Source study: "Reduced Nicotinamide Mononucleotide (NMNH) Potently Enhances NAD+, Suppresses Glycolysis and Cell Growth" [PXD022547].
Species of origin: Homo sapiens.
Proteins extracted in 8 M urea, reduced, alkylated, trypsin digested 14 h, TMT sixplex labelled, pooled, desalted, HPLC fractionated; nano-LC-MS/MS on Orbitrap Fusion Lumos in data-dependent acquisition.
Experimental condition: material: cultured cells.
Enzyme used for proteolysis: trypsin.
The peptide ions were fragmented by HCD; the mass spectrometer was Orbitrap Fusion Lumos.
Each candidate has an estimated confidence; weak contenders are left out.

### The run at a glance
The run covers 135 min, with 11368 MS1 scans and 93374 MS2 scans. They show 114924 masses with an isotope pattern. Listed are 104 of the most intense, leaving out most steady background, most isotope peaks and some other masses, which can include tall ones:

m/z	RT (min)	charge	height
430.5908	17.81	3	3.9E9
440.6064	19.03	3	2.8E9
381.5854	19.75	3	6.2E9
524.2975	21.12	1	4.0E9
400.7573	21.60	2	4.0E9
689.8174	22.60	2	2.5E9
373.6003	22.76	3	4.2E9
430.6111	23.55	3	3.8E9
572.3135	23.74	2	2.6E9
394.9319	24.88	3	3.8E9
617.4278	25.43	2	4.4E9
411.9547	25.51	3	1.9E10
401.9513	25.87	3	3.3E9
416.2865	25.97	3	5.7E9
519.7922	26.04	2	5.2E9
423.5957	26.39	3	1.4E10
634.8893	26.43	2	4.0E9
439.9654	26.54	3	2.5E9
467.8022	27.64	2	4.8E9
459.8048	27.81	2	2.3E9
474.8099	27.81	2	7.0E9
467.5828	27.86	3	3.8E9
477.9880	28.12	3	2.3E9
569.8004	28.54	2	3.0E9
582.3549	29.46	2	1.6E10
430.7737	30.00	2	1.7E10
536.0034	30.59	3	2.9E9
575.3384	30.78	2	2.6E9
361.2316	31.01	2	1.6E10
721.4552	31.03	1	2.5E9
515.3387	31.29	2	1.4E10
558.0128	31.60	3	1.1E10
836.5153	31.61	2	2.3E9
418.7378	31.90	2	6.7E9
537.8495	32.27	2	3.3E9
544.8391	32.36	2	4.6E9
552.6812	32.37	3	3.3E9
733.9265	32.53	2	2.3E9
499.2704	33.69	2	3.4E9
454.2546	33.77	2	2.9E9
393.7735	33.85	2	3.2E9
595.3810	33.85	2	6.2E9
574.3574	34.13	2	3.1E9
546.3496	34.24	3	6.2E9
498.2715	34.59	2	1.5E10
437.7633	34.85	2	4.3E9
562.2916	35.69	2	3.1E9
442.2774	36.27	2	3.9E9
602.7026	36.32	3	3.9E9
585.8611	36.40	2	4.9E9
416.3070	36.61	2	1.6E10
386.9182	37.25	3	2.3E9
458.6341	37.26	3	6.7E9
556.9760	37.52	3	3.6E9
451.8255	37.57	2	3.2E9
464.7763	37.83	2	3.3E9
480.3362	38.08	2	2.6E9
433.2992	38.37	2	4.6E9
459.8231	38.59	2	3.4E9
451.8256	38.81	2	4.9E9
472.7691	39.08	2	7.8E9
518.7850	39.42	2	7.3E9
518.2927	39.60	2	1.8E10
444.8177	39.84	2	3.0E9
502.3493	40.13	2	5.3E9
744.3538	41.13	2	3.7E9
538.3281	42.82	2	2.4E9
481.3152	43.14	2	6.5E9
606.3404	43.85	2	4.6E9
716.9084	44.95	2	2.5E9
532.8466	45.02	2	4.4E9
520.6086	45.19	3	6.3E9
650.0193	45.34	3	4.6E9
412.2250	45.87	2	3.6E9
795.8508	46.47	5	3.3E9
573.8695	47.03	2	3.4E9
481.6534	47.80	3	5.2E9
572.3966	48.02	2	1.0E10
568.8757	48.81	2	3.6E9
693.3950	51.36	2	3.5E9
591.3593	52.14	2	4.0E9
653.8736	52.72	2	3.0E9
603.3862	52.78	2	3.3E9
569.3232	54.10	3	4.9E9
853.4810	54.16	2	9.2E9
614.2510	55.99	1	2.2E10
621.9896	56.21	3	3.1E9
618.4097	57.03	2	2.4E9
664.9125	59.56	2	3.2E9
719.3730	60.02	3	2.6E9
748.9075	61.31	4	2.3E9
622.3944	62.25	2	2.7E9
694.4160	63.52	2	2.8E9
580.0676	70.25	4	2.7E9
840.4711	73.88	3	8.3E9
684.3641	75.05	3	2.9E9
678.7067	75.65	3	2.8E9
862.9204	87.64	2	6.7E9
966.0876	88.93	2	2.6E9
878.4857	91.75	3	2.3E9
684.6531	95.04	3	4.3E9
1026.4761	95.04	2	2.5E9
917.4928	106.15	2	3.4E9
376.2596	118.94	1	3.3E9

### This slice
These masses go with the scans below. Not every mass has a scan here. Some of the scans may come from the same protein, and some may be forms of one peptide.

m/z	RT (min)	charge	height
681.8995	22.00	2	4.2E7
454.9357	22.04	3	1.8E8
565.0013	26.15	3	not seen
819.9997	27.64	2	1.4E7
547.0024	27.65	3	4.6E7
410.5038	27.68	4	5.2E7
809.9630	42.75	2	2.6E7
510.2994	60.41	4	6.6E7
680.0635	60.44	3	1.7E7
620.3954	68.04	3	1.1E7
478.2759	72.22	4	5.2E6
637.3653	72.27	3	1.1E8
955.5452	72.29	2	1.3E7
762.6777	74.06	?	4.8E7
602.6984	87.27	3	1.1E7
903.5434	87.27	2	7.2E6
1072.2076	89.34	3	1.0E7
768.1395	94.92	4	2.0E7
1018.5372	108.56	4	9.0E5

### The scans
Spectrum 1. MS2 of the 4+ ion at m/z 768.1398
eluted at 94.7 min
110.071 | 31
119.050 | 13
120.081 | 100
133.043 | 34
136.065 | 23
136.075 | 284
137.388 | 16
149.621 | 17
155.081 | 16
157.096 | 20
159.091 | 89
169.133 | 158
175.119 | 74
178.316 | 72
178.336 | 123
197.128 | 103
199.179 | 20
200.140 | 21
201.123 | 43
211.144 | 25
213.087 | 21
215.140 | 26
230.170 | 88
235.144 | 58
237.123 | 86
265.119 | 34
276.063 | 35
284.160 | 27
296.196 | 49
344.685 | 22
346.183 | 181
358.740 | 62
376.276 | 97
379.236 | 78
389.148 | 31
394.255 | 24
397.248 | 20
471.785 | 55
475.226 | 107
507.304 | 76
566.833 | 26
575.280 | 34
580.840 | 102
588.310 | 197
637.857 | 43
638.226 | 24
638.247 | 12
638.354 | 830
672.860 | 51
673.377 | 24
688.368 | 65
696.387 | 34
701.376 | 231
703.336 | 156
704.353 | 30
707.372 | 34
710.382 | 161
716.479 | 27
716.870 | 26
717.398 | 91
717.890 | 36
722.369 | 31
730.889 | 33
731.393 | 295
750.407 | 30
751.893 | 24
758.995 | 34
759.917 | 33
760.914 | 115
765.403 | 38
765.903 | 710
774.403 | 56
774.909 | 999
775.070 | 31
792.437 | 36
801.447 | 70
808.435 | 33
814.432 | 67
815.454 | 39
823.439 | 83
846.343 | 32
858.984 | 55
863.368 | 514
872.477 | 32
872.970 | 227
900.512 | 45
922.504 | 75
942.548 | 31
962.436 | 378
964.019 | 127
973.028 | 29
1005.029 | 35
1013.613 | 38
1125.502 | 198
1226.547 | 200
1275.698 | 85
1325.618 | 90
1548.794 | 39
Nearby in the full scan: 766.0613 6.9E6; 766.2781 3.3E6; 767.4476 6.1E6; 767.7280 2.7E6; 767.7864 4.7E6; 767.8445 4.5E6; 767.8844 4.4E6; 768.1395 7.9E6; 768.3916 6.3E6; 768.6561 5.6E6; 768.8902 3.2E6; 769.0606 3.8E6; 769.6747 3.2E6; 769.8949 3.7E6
Best match: (+229.16)-K(+229.16)EPEAFDWSPVVTYVC(+57.02)DLEGNR
Probability correct: 99%
Lower-ranked matches: none close
Source protein: Nicotinamide N-methyltransferase (NNMT, P40261)
Marked peaks: 120.081 is imm. F, 133.043 is imm. C(cam), 136.075 is imm. Y, 159.091 is imm. W, 169.133 is PV-CO internal, 175.119 is y1, 197.128 is PV internal, 201.123 is VT internal, 230.170 is cleaved tag, 237.123 is TY-CO internal, 265.119 is TY internal, 276.063 is C(+57.02)D internal, 284.160 is SPV internal, 296.196 is PVV internal, 346.183 is y3, 358.740 is b2(2+), 389.148 is DWS internal, 397.248 is PVVT internal, 471.785 is b4(2+), 475.226 is y4, 507.304 is b5(2+), 580.840 is b6(2+), 588.310 is y5, 638.354 is b7(2+), 703.336 is y6, 731.393 is b8(2+), 765.903 is b9-H2O(2+), 774.909 is b9(2+), 814.432 is b10-H2O(2+), 823.439 is b10(2+), 846.343 is y7-NH3, 863.368 is y7, 872.970 is b11(2+), 922.504 is b12(2+), 962.436 is y8, 964.019 is b13-H2O(2+), 973.028 is b13(2+), 1013.613 is b5, 1125.502 is y9, 1226.547 is y10, 1275.698 is b7, 1325.618 is y11
Probably mixed in: (+229.16)-GC(+57.02)QLLVYPGAFNLTTGPAHWELLQR, charge 4, m/z 768.41; its peaks: 575.280 is b3, 688.368 is b4, 801.447 is b5, 900.512 is b6

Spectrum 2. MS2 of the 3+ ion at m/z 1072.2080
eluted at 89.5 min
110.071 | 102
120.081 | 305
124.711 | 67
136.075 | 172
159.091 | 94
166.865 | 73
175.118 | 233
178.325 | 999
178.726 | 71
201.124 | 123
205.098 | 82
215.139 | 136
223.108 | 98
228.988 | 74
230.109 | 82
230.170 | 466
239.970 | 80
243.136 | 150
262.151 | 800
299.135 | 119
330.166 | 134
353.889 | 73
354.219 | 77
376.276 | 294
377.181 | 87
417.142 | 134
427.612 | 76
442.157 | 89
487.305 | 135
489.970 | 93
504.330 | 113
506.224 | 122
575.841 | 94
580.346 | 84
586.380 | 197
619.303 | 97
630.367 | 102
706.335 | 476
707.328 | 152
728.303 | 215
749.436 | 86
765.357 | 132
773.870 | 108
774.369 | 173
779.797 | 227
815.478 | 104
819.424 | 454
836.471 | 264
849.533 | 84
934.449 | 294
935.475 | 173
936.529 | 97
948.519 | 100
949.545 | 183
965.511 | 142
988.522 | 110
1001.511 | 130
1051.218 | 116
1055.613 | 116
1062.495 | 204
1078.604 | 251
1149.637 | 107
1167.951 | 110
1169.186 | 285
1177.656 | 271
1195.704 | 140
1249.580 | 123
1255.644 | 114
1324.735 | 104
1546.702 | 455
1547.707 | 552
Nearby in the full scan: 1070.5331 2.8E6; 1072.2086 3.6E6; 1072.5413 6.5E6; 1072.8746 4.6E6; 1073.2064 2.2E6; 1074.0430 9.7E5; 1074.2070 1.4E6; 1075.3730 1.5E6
Best match: LESYVK(+229.16)EVFGSSLPSNWQDISLEDSR
Probability correct: 99%
Lower-ranked matches: none close
Source protein: Large ribosomal subunit protein mL50 (MRPL50, Q8N5N7)
Marked peaks: 120.081 is imm. F, 136.075 is imm. Y, 159.091 is imm. W, 175.118 is y1, 201.124 is SL internal, 205.098 is FG internal, 215.139 is a2, 230.170 is cleaved tag, 243.136 is b2, 262.151 is y2, 299.135 is PSN internal, 330.166 is b3, 377.181 is y3, 487.305 is K(+229.16)E internal, 506.224 is y4, 586.380 is VK(+229.16)E internal, 619.303 is y5, 706.335 is y6, 728.303 is PSNWQD internal, 749.436 is YVK(+229.16)E internal, 765.357 is y13-NH3(2+), 773.870 is y13(2+), 774.369 is y13(2+) M+1, 819.424 is y7, 934.449 is y8, 949.545 is b6, 1062.495 is y9, 1078.604 is b7, 1177.656 is b8, 1324.735 is b9, 1546.702 is y13, 1547.707 is y13 M+1

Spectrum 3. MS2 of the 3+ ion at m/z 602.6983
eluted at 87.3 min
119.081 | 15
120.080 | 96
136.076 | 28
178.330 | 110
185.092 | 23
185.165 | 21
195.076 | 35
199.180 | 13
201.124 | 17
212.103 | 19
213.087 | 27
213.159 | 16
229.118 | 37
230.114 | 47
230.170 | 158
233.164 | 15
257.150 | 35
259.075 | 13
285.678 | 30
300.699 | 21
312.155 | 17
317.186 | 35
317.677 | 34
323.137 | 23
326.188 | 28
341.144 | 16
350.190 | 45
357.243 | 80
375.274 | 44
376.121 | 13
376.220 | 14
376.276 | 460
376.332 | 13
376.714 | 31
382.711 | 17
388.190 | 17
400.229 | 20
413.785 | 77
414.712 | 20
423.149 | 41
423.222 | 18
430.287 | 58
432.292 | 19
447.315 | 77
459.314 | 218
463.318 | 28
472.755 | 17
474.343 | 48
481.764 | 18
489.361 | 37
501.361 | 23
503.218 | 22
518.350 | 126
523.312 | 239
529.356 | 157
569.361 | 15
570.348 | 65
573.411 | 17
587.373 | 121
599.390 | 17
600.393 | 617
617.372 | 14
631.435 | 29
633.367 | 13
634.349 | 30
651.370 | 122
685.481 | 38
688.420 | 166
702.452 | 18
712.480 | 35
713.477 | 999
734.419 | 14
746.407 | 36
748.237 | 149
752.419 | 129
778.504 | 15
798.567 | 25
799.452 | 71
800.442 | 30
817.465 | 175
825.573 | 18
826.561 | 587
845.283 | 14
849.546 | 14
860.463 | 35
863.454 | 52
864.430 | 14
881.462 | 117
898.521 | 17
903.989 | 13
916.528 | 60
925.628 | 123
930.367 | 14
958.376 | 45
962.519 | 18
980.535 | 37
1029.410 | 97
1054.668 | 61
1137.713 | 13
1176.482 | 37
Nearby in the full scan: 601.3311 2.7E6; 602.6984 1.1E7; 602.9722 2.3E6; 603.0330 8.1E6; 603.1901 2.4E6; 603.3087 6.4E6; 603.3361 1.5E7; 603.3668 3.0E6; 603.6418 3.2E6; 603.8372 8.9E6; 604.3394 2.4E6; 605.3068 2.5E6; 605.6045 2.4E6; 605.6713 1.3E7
Best match: (+229.16)-SLVALLVETQM(+15.99)K(+229.16)
Probability correct: 99%
Lower-ranked matches: none close
Source protein: SWI/SNF complex subunit SMARCC2 (SMARCC2, Q8TAQ2) (or a close relative)
Marked peaks: 185.165 is LV-CO internal, 201.124 is VE-CO internal, 212.103 is TQ-H2O internal, 213.159 is LV internal, 229.118 is VE internal, 230.114 is TQ internal, 230.170 is cleaved tag, 317.677 is y3-NH3(2+), 326.188 is y3(2+), 376.276 is y1, 376.714 is y4(2+), 430.287 is b2, 459.314 is y2-CH4SO, 481.764 is y6-H2O(2+), 501.361 is a3, 523.312 is y2, 529.356 is b3, 587.373 is y3-CH4SO, 600.393 is b4, 634.349 is y3-NH3, 651.370 is y3, 685.481 is a5, 688.420 is y4-CH4SO, 713.477 is b5, 752.419 is y4, 798.567 is a6, 817.465 is y5-CH4SO, 826.561 is b6, 863.454 is y5-H2O, 864.430 is y5-NH3, 881.462 is y5, 916.528 is y6-CH4SO, 925.628 is b7, 962.519 is y6-H2O, 980.535 is y6, 1054.668 is b8, 1137.713 is b9-H2O

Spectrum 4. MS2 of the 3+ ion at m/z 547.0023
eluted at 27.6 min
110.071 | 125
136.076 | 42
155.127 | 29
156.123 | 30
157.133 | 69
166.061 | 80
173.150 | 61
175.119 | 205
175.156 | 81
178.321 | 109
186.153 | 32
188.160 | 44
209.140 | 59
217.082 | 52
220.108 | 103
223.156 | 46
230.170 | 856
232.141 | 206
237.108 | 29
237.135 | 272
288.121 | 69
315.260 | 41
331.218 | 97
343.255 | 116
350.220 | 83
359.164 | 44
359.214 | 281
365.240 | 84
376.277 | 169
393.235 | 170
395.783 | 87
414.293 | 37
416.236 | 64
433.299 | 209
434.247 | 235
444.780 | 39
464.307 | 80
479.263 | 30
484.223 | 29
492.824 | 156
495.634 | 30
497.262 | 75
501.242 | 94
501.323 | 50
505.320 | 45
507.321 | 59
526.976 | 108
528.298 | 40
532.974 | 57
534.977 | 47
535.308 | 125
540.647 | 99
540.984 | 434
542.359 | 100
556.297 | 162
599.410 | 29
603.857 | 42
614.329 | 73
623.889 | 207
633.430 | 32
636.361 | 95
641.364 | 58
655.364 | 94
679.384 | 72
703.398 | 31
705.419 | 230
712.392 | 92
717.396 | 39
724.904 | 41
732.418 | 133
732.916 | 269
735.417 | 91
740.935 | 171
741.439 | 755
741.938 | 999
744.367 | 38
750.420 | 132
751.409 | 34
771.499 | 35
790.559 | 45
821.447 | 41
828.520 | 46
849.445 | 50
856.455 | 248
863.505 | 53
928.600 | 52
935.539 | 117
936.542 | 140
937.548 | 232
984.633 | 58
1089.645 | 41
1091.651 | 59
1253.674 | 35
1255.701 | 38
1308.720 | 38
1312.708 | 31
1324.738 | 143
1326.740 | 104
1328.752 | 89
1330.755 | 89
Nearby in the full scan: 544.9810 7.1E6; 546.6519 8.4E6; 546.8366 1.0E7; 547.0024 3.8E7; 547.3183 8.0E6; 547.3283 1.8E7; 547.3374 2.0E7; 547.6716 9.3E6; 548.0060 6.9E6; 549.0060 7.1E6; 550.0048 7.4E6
Best match: (+229.16)-YYVGHK(+229.16)GK(+229.16)
Probability correct: 99%
Lower-ranked matches: none close
Source protein: Protein mago nashi homolog 2 (MAGOHB, Q96A72) (or a close relative)
Marked peaks: 110.071 is imm. H, 136.076 is imm. Y, 230.170 is cleaved tag, 365.240 is a1, 376.277 is y1, 393.235 is b1, 395.783 is y3(2+), 433.299 is y2, 464.307 is y4(2+), 492.824 is y5(2+), 528.298 is a2, 542.359 is y6(2+), 556.297 is b2, 603.857 is b6(2+), 623.889 is y7(2+), 655.364 is b3, 712.392 is b4, 790.559 is y3, 849.445 is b5, 984.633 is y5

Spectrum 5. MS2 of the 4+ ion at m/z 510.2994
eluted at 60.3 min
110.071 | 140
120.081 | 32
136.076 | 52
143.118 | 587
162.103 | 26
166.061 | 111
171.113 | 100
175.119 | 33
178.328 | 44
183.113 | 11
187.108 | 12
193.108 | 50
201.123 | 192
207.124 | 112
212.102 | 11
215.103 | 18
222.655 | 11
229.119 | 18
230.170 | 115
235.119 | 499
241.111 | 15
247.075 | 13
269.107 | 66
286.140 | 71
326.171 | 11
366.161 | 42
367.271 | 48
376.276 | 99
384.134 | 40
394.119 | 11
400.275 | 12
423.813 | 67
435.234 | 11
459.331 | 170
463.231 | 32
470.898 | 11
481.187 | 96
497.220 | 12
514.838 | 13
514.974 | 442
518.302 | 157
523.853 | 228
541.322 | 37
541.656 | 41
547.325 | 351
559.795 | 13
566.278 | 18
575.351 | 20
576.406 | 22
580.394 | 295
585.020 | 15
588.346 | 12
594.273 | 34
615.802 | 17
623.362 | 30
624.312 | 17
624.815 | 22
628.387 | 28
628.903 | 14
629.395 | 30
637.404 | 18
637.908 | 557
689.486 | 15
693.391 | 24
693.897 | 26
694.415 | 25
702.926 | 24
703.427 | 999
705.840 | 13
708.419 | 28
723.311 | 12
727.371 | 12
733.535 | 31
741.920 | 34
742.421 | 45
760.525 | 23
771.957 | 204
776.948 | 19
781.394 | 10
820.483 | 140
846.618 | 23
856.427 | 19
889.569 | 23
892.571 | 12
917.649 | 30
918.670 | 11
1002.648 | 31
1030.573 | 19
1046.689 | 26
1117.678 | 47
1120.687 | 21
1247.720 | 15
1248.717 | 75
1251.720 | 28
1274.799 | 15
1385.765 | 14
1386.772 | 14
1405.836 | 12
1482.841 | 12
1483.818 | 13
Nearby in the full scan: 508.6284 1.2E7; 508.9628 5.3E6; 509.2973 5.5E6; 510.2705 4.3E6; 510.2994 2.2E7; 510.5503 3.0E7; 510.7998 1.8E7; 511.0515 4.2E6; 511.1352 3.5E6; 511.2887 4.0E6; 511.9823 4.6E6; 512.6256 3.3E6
Best match: AVDIPHMDIEALK(+229.16)K(+229.16)
Probability correct: 99%
Lower-ranked matches: none close
Source protein: Large ribosomal subunit protein uL1 (RPL10A, P62906)
Marked peaks: 110.071 is imm. H, 143.118 is a2, 171.113 is b2, 187.108 is VD-CO internal, 201.123 is DI-CO internal, 207.124 is PH-CO internal, 215.103 is VD internal, 229.119 is DI internal, 230.170 is cleaved tag, 235.119 is PH internal, 241.111 is HM-CO internal, 247.075 is MD internal, 269.107 is HM internal, 286.140 is b3, 326.171 is DIP internal, 366.161 is PHM internal, 367.271 is y2(2+), 376.276 is y1, 384.134 is HMD internal, 423.813 is y3(2+), 459.331 is y4(2+), 463.231 is DIPH internal, 481.187 is PHMD internal, 497.220 is HMDI internal, 514.974 is y9(3+), 523.853 is y5(2+), 547.325 is y10(3+), 580.394 is y6(2+), 585.020 is y11(3+), 594.273 is PHMDI internal, 623.362 is y12(3+), 628.903 is y7-H2O(2+), 629.395 is y7-NH3(2+), 637.908 is y7(2+), 703.427 is y8(2+), 723.311 is PHMDIE internal, 733.535 is y2, 771.957 is y9(2+), 820.483 is y10(2+), 846.618 is y3, 917.649 is y4, 1046.689 is y5, 1274.799 is y7, 1405.836 is y8

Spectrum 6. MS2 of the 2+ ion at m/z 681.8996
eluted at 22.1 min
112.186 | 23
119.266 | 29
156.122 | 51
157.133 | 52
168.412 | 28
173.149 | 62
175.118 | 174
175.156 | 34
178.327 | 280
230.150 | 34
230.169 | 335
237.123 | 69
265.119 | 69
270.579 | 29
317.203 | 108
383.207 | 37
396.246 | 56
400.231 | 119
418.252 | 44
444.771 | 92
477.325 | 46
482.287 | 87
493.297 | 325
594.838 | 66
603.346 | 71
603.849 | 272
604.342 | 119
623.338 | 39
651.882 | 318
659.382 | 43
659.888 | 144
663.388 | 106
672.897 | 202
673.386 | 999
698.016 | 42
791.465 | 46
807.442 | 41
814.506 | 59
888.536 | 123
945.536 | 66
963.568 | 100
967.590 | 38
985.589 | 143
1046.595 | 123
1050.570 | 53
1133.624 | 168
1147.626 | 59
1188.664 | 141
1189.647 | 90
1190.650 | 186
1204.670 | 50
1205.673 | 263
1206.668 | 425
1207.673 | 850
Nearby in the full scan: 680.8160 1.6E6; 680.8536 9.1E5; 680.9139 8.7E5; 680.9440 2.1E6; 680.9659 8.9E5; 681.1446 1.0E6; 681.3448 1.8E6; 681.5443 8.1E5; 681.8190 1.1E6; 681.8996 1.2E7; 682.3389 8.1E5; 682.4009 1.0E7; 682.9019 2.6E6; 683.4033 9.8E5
Best match: (+229.16)-STMGK(+229.16)PQR
Probability correct: 98%
Lower-ranked matches: none close
Source protein: Large ribosomal subunit protein uL1 (RPL10A, P62906)
Marked peaks: 175.118 is y1, 230.169 is cleaved tag, 317.203 is b1, 383.207 is y3-NH3, 400.231 is y3, 418.252 is b2, 482.287 is b5(2+), 594.838 is b7(2+), 672.897 is precursor-H2O(2+), 673.386 is precursor-NH3(2+), 814.506 is y5, 945.536 is y6, 963.568 is b5, 1046.595 is y7, 1188.664 is b7

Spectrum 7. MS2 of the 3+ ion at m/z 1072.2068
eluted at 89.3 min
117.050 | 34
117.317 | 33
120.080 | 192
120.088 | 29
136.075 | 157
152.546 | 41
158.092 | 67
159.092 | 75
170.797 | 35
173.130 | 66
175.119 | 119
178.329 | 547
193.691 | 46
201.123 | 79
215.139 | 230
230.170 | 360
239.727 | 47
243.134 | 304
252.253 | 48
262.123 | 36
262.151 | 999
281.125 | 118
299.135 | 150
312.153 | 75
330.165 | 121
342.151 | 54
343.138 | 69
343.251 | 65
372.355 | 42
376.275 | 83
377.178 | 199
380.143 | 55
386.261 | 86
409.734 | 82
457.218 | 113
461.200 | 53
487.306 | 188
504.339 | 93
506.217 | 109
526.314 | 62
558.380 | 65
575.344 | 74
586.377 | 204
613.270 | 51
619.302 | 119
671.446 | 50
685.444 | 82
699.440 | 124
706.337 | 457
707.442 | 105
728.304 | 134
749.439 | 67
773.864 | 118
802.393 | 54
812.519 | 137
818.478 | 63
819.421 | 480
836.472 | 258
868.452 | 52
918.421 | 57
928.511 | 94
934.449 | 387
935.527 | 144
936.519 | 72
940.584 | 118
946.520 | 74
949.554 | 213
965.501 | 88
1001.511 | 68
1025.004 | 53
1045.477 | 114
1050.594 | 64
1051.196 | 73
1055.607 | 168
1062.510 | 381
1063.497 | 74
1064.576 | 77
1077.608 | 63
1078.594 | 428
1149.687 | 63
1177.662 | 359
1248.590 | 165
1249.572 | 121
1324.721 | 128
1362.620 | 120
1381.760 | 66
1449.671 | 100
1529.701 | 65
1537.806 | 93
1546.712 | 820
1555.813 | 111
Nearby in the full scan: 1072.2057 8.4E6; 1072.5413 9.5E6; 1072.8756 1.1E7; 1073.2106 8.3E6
The same precursor as scan 2 and at about the same time. Shared peaks include that scan's y4, y5, y6, y7, y8, y9, y13 and y13(2+).
Best match: LESYVK(+229.16)EVFGSSLPSNWQDISLEDSR
Probability correct: 99%
Lower-ranked matches: none close
Source protein: Large ribosomal subunit protein mL50 (MRPL50, Q8N5N7)
Marked peaks: 120.080 is imm. F, 136.075 is imm. Y, 158.092 is y1-NH3, 159.092 is imm. W, 173.130 is SL-CO internal, 175.119 is y1, 201.123 is SL internal, 215.139 is a2, 230.170 is cleaved tag, 243.134 is b2, 262.151 is y2, 281.125 is PSN-H2O internal, 299.135 is PSN internal, 312.153 is b3-H2O, 330.165 is b3, 377.178 is y3, 380.143 is ESY internal, 487.306 is K(+229.16)E internal, 506.217 is y4, 586.377 is VK(+229.16)E internal, 613.270 is PSNWQ internal, 619.302 is y5, 685.444 is VK(+229.16)EV internal, 706.337 is y6, 728.304 is PSNWQD internal, 749.439 is YVK(+229.16)E internal, 773.864 is y13(2+), 802.393 is y7-NH3, 819.421 is y7, 934.449 is y8, 949.554 is b6, 1045.477 is y9-NH3, 1062.510 is y9, 1078.594 is b7, 1177.662 is b8, 1248.590 is y10, 1324.721 is b9, 1362.620 is y11, 1381.760 is b10, 1449.671 is y12, 1529.701 is y13-NH3, 1537.806 is b12-H2O, 1546.712 is y13, 1555.813 is b12

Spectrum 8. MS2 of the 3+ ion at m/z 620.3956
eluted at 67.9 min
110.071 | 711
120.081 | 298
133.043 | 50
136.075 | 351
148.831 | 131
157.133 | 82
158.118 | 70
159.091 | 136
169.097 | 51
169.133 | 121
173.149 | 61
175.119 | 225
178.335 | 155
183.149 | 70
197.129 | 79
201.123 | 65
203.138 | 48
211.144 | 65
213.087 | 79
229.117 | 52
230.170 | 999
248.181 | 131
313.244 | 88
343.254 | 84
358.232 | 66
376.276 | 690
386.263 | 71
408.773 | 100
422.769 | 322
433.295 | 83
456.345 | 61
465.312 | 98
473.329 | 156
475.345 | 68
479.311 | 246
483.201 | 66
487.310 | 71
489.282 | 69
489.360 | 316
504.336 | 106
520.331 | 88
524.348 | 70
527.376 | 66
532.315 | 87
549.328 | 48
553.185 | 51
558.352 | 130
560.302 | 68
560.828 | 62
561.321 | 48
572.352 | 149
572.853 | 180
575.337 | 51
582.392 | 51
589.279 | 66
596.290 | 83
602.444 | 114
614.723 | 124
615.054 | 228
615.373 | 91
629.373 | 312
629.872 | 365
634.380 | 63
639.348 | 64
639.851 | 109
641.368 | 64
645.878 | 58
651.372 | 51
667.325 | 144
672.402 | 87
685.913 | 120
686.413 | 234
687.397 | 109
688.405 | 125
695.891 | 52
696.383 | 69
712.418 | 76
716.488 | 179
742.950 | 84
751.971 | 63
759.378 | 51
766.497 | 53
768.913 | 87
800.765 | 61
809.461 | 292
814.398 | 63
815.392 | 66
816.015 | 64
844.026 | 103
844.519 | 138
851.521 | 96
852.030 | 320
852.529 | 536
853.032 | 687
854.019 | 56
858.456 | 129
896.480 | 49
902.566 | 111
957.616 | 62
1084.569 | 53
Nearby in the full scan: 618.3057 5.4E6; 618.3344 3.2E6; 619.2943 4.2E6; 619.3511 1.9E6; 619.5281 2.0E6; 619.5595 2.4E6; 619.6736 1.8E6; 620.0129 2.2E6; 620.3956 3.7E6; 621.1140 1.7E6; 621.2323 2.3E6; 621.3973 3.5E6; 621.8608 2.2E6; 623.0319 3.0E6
Best match: (+229.16)-QK(+229.16)ELWNLLK(+229.16)
Probability correct: 99%
Lower-ranked matches: none close
Source protein: Inhibitor of nuclear factor kappa-B kinase subunit beta (IKBKB, O14920)
Marked peaks: 159.091 is imm. W, 230.170 is cleaved tag, 358.232 is b1, 376.276 is y1, 422.769 is b3(2+), 479.311 is b4(2+), 489.360 is y2, 572.352 is b5(2+), 572.853 is y7(2+), 602.444 is y3, 614.723 is precursor-NH3(3+), 615.054 is precursor-NH3(3+) M+1, 629.373 is b6(2+), 629.872 is b6(2+) M+1, 685.913 is b7(2+), 716.488 is y4, 902.566 is y5, 957.616 is b4

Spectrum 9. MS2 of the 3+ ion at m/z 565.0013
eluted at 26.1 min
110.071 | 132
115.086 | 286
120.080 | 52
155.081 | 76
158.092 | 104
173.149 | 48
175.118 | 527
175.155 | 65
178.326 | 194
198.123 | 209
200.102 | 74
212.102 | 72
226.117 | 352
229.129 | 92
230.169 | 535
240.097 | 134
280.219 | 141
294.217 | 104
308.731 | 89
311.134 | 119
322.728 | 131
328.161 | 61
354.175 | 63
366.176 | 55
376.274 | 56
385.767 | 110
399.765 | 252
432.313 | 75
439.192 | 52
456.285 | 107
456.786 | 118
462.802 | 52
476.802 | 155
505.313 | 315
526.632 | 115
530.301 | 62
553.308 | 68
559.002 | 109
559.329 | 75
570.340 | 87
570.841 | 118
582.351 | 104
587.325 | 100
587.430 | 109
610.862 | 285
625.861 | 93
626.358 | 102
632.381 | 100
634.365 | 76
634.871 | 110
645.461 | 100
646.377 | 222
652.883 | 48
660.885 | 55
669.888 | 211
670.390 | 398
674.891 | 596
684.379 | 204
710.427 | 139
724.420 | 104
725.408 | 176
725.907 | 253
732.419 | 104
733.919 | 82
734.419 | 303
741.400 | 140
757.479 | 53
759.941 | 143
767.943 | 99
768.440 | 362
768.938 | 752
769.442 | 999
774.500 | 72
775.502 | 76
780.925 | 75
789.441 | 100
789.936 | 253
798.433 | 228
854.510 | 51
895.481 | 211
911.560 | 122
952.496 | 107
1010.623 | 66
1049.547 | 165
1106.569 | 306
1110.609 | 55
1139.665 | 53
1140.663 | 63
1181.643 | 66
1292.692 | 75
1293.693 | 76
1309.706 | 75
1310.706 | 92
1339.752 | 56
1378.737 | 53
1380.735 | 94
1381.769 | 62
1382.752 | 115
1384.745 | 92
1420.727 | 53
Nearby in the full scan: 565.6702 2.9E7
Best match: (+229.16)-K(+229.16)GPGPGGPGGAGVAR
Probability correct: 99%
Lower-ranked matches: none close
Source protein: Neurogranin (NRGN, Q92686)
Marked peaks: 158.092 is y1-NH3, 175.118 is y1, 212.102 is GPG internal, 229.129 is y2-NH3, 230.169 is cleaved tag, 294.217 is b1(2+), 322.728 is b2(2+), 366.176 is PGPGG internal, 399.765 is b4(2+), 476.802 is b6(2+), 505.313 is b7(2+), 530.301 is y6, 559.002 is precursor-H2O(3+), 559.329 is precursor-NH3(3+), 582.351 is b9(2+), 587.325 is y7, 587.430 is b1, 610.862 is b10(2+), 646.377 is b11(2+), 674.891 is b12(2+), 684.379 is y8, 724.420 is b13(2+), 741.400 is y9, 759.941 is b14(2+), 895.481 is y11, 952.496 is y12, 1049.547 is y13, 1106.569 is y14

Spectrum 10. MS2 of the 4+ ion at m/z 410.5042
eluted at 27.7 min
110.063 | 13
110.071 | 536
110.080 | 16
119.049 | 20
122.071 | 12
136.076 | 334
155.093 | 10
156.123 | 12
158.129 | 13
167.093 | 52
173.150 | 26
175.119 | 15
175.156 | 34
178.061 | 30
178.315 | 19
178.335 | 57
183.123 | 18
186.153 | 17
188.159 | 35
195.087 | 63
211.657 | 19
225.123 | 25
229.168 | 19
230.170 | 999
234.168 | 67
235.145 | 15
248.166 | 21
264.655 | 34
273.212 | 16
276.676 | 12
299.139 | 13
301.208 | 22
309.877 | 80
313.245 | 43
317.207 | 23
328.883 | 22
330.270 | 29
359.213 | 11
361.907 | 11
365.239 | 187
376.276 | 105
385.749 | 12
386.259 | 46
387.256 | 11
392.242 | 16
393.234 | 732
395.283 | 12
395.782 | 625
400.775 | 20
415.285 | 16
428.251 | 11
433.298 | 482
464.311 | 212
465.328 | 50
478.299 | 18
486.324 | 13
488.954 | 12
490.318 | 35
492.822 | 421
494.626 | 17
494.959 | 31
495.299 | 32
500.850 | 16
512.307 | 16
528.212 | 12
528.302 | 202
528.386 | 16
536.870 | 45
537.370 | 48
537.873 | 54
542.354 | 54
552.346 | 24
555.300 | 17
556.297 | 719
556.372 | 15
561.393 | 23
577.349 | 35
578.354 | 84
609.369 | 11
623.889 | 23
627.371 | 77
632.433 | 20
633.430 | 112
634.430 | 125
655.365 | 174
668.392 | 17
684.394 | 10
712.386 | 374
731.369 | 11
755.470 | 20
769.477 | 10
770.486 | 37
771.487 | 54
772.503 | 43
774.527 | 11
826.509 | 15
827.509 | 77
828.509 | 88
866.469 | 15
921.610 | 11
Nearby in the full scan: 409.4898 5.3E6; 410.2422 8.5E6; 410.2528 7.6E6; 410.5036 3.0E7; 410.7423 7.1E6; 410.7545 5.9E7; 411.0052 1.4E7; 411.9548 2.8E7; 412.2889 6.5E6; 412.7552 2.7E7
Same neutral mass as scan 4, at another charge and at about the same time. Recurring here: scan 4's b4, y1, y2, y3(2+), y4(2+), y5(2+), y6(2+) and y7(2+).
Best match: (+229.16)-YYVGHK(+229.16)GK(+229.16)
Probability correct: 99%
Lower-ranked matches: none close
Source protein: Protein mago nashi homolog 2 (MAGOHB, Q96A72) (or a close relative)
Marked peaks: 110.071 is imm. H, 136.076 is imm. Y, 167.093 is GH-CO internal, 195.087 is GH internal, 230.170 is cleaved tag, 309.877 is y4(3+), 328.883 is y5(3+), 361.907 is y6(3+), 365.239 is a1, 376.276 is y1, 393.234 is b1, 395.782 is y3(2+), 415.285 is y2-H2O, 433.298 is y2, 464.311 is y4(2+), 492.822 is y5(2+), 528.302 is a2, 542.354 is y6(2+), 552.346 is GHK(+229.16) internal, 556.297 is b2, 609.369 is GHK(+229.16)G internal, 623.889 is y7(2+), 627.371 is a3, 655.365 is b3, 684.394 is a4, 712.386 is b4

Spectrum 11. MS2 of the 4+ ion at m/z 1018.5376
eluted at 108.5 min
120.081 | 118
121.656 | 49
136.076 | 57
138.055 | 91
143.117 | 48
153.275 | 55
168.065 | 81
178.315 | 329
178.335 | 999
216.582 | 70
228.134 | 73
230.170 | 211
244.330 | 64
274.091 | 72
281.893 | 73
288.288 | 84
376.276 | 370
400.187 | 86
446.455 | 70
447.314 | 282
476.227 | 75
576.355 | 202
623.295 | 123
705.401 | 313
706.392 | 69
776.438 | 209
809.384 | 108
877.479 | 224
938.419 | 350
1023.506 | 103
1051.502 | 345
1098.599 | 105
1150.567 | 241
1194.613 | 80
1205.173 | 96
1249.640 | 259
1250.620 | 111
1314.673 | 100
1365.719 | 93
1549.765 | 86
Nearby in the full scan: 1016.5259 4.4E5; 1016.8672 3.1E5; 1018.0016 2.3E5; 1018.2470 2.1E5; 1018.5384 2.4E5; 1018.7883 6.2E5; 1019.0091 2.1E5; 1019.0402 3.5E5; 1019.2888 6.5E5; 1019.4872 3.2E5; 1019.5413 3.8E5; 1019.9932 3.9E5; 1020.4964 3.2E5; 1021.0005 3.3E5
Best match: not identified

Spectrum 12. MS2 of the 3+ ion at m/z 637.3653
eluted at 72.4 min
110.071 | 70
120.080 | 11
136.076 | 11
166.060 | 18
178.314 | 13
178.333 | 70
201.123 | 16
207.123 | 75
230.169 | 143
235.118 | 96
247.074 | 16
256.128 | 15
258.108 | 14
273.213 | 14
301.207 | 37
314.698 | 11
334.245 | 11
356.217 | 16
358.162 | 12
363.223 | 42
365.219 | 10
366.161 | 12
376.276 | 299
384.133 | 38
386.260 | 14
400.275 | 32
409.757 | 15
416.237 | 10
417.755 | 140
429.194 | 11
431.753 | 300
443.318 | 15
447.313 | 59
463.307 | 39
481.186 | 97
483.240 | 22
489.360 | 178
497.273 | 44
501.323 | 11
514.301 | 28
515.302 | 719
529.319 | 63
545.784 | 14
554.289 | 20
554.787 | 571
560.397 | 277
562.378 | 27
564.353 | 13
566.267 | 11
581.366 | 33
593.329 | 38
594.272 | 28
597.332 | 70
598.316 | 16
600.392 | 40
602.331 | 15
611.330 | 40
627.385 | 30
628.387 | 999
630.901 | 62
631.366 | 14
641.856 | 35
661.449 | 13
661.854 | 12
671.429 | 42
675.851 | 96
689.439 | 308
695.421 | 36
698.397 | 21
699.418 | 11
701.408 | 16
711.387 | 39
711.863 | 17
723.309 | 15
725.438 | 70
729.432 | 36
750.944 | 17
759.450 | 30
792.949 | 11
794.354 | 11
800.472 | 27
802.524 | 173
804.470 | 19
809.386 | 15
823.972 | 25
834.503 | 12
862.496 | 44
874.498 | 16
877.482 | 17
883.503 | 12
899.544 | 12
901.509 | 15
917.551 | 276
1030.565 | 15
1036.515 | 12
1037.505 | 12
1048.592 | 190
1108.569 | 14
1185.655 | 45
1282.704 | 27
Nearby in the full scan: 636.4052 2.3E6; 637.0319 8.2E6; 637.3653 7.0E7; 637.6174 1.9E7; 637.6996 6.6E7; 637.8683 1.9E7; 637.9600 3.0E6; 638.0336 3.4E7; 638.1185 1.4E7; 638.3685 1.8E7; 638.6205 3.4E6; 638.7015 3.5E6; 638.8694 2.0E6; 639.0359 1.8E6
Best match: (+229.16)-AVDIPHMDIEALK(+229.16)
Probability correct: 99%
Lower-ranked matches: none close
Source protein: Large ribosomal subunit protein uL1 (RPL10A, P62906)
Marked peaks: 110.071 is imm. H, 207.123 is PH-CO internal, 230.169 is cleaved tag, 235.118 is PH internal, 247.074 is MD internal, 273.213 is a1, 301.207 is b1, 358.162 is DIE internal, 366.161 is PHM internal, 376.276 is y1, 384.133 is HMD internal, 400.275 is b2, 431.753 is b6(2+), 481.186 is PHMD internal, 489.360 is y2, 497.273 is b7(2+), 515.302 is b3, 545.784 is b8-H2O(2+), 554.787 is b8(2+), 560.397 is y3, 593.329 is y8(2+), 594.272 is PHMDI internal, 600.392 is a4, 611.330 is b9(2+), 628.387 is b4, 631.366 is precursor-H2O(3+), 641.856 is y9(2+), 671.429 is y4-H2O, 675.851 is b10(2+), 689.439 is y4, 698.397 is y10(2+), 723.309 is PHMDIE internal, 725.438 is b5, 802.524 is y5, 834.503 is a6, 862.496 is b6, 899.544 is y6-H2O, 917.551 is y6, 1048.592 is y7, 1108.569 is b8, 1185.655 is y8, 1282.704 is y9

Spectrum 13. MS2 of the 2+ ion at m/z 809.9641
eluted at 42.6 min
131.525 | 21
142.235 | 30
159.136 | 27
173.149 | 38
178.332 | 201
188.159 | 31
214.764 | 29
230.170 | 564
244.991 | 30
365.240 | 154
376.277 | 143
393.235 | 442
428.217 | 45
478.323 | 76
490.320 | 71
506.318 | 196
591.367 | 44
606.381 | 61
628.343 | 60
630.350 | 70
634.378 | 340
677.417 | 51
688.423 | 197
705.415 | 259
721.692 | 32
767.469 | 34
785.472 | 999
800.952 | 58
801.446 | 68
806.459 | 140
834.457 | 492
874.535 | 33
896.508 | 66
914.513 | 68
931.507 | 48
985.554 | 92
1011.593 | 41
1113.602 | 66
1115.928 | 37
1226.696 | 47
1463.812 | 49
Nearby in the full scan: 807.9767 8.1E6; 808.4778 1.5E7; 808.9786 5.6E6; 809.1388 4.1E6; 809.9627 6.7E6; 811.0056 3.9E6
Best match: (+229.16)-YIQAEPPTNK(+229.16)
Probability correct: 99%
Lower-ranked matches: none close
Source protein: SWI/SNF complex subunit SMARCC2 (SMARCC2, Q8TAQ2)
Marked peaks: 230.170 is cleaved tag, 365.240 is a1, 376.277 is y1, 393.235 is b1, 478.323 is a2, 490.320 is y2, 506.318 is b2, 591.367 is y3, 606.381 is a3, 634.378 is b3, 677.417 is a4, 688.423 is y4, 705.415 is b4, 767.469 is y5-H2O, 785.472 is y5, 801.446 is precursor-NH3(2+), 806.459 is a5, 834.457 is b5, 896.508 is y6-H2O, 914.513 is y6, 931.507 is b6, 985.554 is y7, 1113.602 is y8, 1226.696 is y9

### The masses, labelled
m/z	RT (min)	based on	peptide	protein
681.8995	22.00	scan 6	(+229.16)-STMGK(+229.16)PQR	RPL10A
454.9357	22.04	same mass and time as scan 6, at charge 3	(+229.16)-STMGK(+229.16)PQR	RPL10A
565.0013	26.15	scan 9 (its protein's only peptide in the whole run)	(+229.16)-K(+229.16)GPGPGGPGGAGVAR	NRGN (rests on one peptide)
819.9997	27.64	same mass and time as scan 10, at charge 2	(+229.16)-YYVGHK(+229.16)GK(+229.16)	MAGOHB (or a close relative)
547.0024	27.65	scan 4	(+229.16)-YYVGHK(+229.16)GK(+229.16)	MAGOHB (or a close relative)
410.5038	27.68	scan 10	(+229.16)-YYVGHK(+229.16)GK(+229.16)	MAGOHB (or a close relative)
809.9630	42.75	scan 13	(+229.16)-YIQAEPPTNK(+229.16)	SMARCC2
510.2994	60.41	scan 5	AVDIPHMDIEALK(+229.16)K(+229.16)	RPL10A
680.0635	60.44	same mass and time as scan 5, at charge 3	AVDIPHMDIEALK(+229.16)K(+229.16)	RPL10A
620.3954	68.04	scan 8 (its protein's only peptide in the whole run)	(+229.16)-QK(+229.16)ELWNLLK(+229.16)	IKBKB (rests on one peptide)
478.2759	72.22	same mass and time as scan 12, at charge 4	(+229.16)-AVDIPHMDIEALK(+229.16)	RPL10A
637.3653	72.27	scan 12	(+229.16)-AVDIPHMDIEALK(+229.16)	RPL10A
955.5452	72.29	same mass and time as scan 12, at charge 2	(+229.16)-AVDIPHMDIEALK(+229.16)	RPL10A
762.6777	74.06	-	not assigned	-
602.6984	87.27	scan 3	(+229.16)-SLVALLVETQM(+15.99)K(+229.16)	SMARCC2 (or a close relative)
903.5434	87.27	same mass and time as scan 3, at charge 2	(+229.16)-SLVALLVETQM(+15.99)K(+229.16)	SMARCC2 (or a close relative)
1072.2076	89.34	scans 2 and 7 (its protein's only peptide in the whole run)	LESYVK(+229.16)EVFGSSLPSNWQDISLEDSR	MRPL50 (rests on one peptide)
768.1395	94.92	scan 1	(+229.16)-K(+229.16)EPEAFDWSPVVTYVC(+57.02)DLEGNR	NNMT
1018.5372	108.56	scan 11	not assigned	-

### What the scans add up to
- Scans 3 and 13: 2 peptides of SWI/SNF complex subunit SMARCC2 (SMARCC2, Q8TAQ2). These scans cover residues 38-47 and 886-897 of its 1214 residues. 1 of the peptides could also come from a close relative.
- Scans 5, 6 and 12: 3 peptides of Large ribosomal subunit protein uL1 (RPL10A, P62906). These scans cover residues 79-92 and 208-215 of its 217 residues.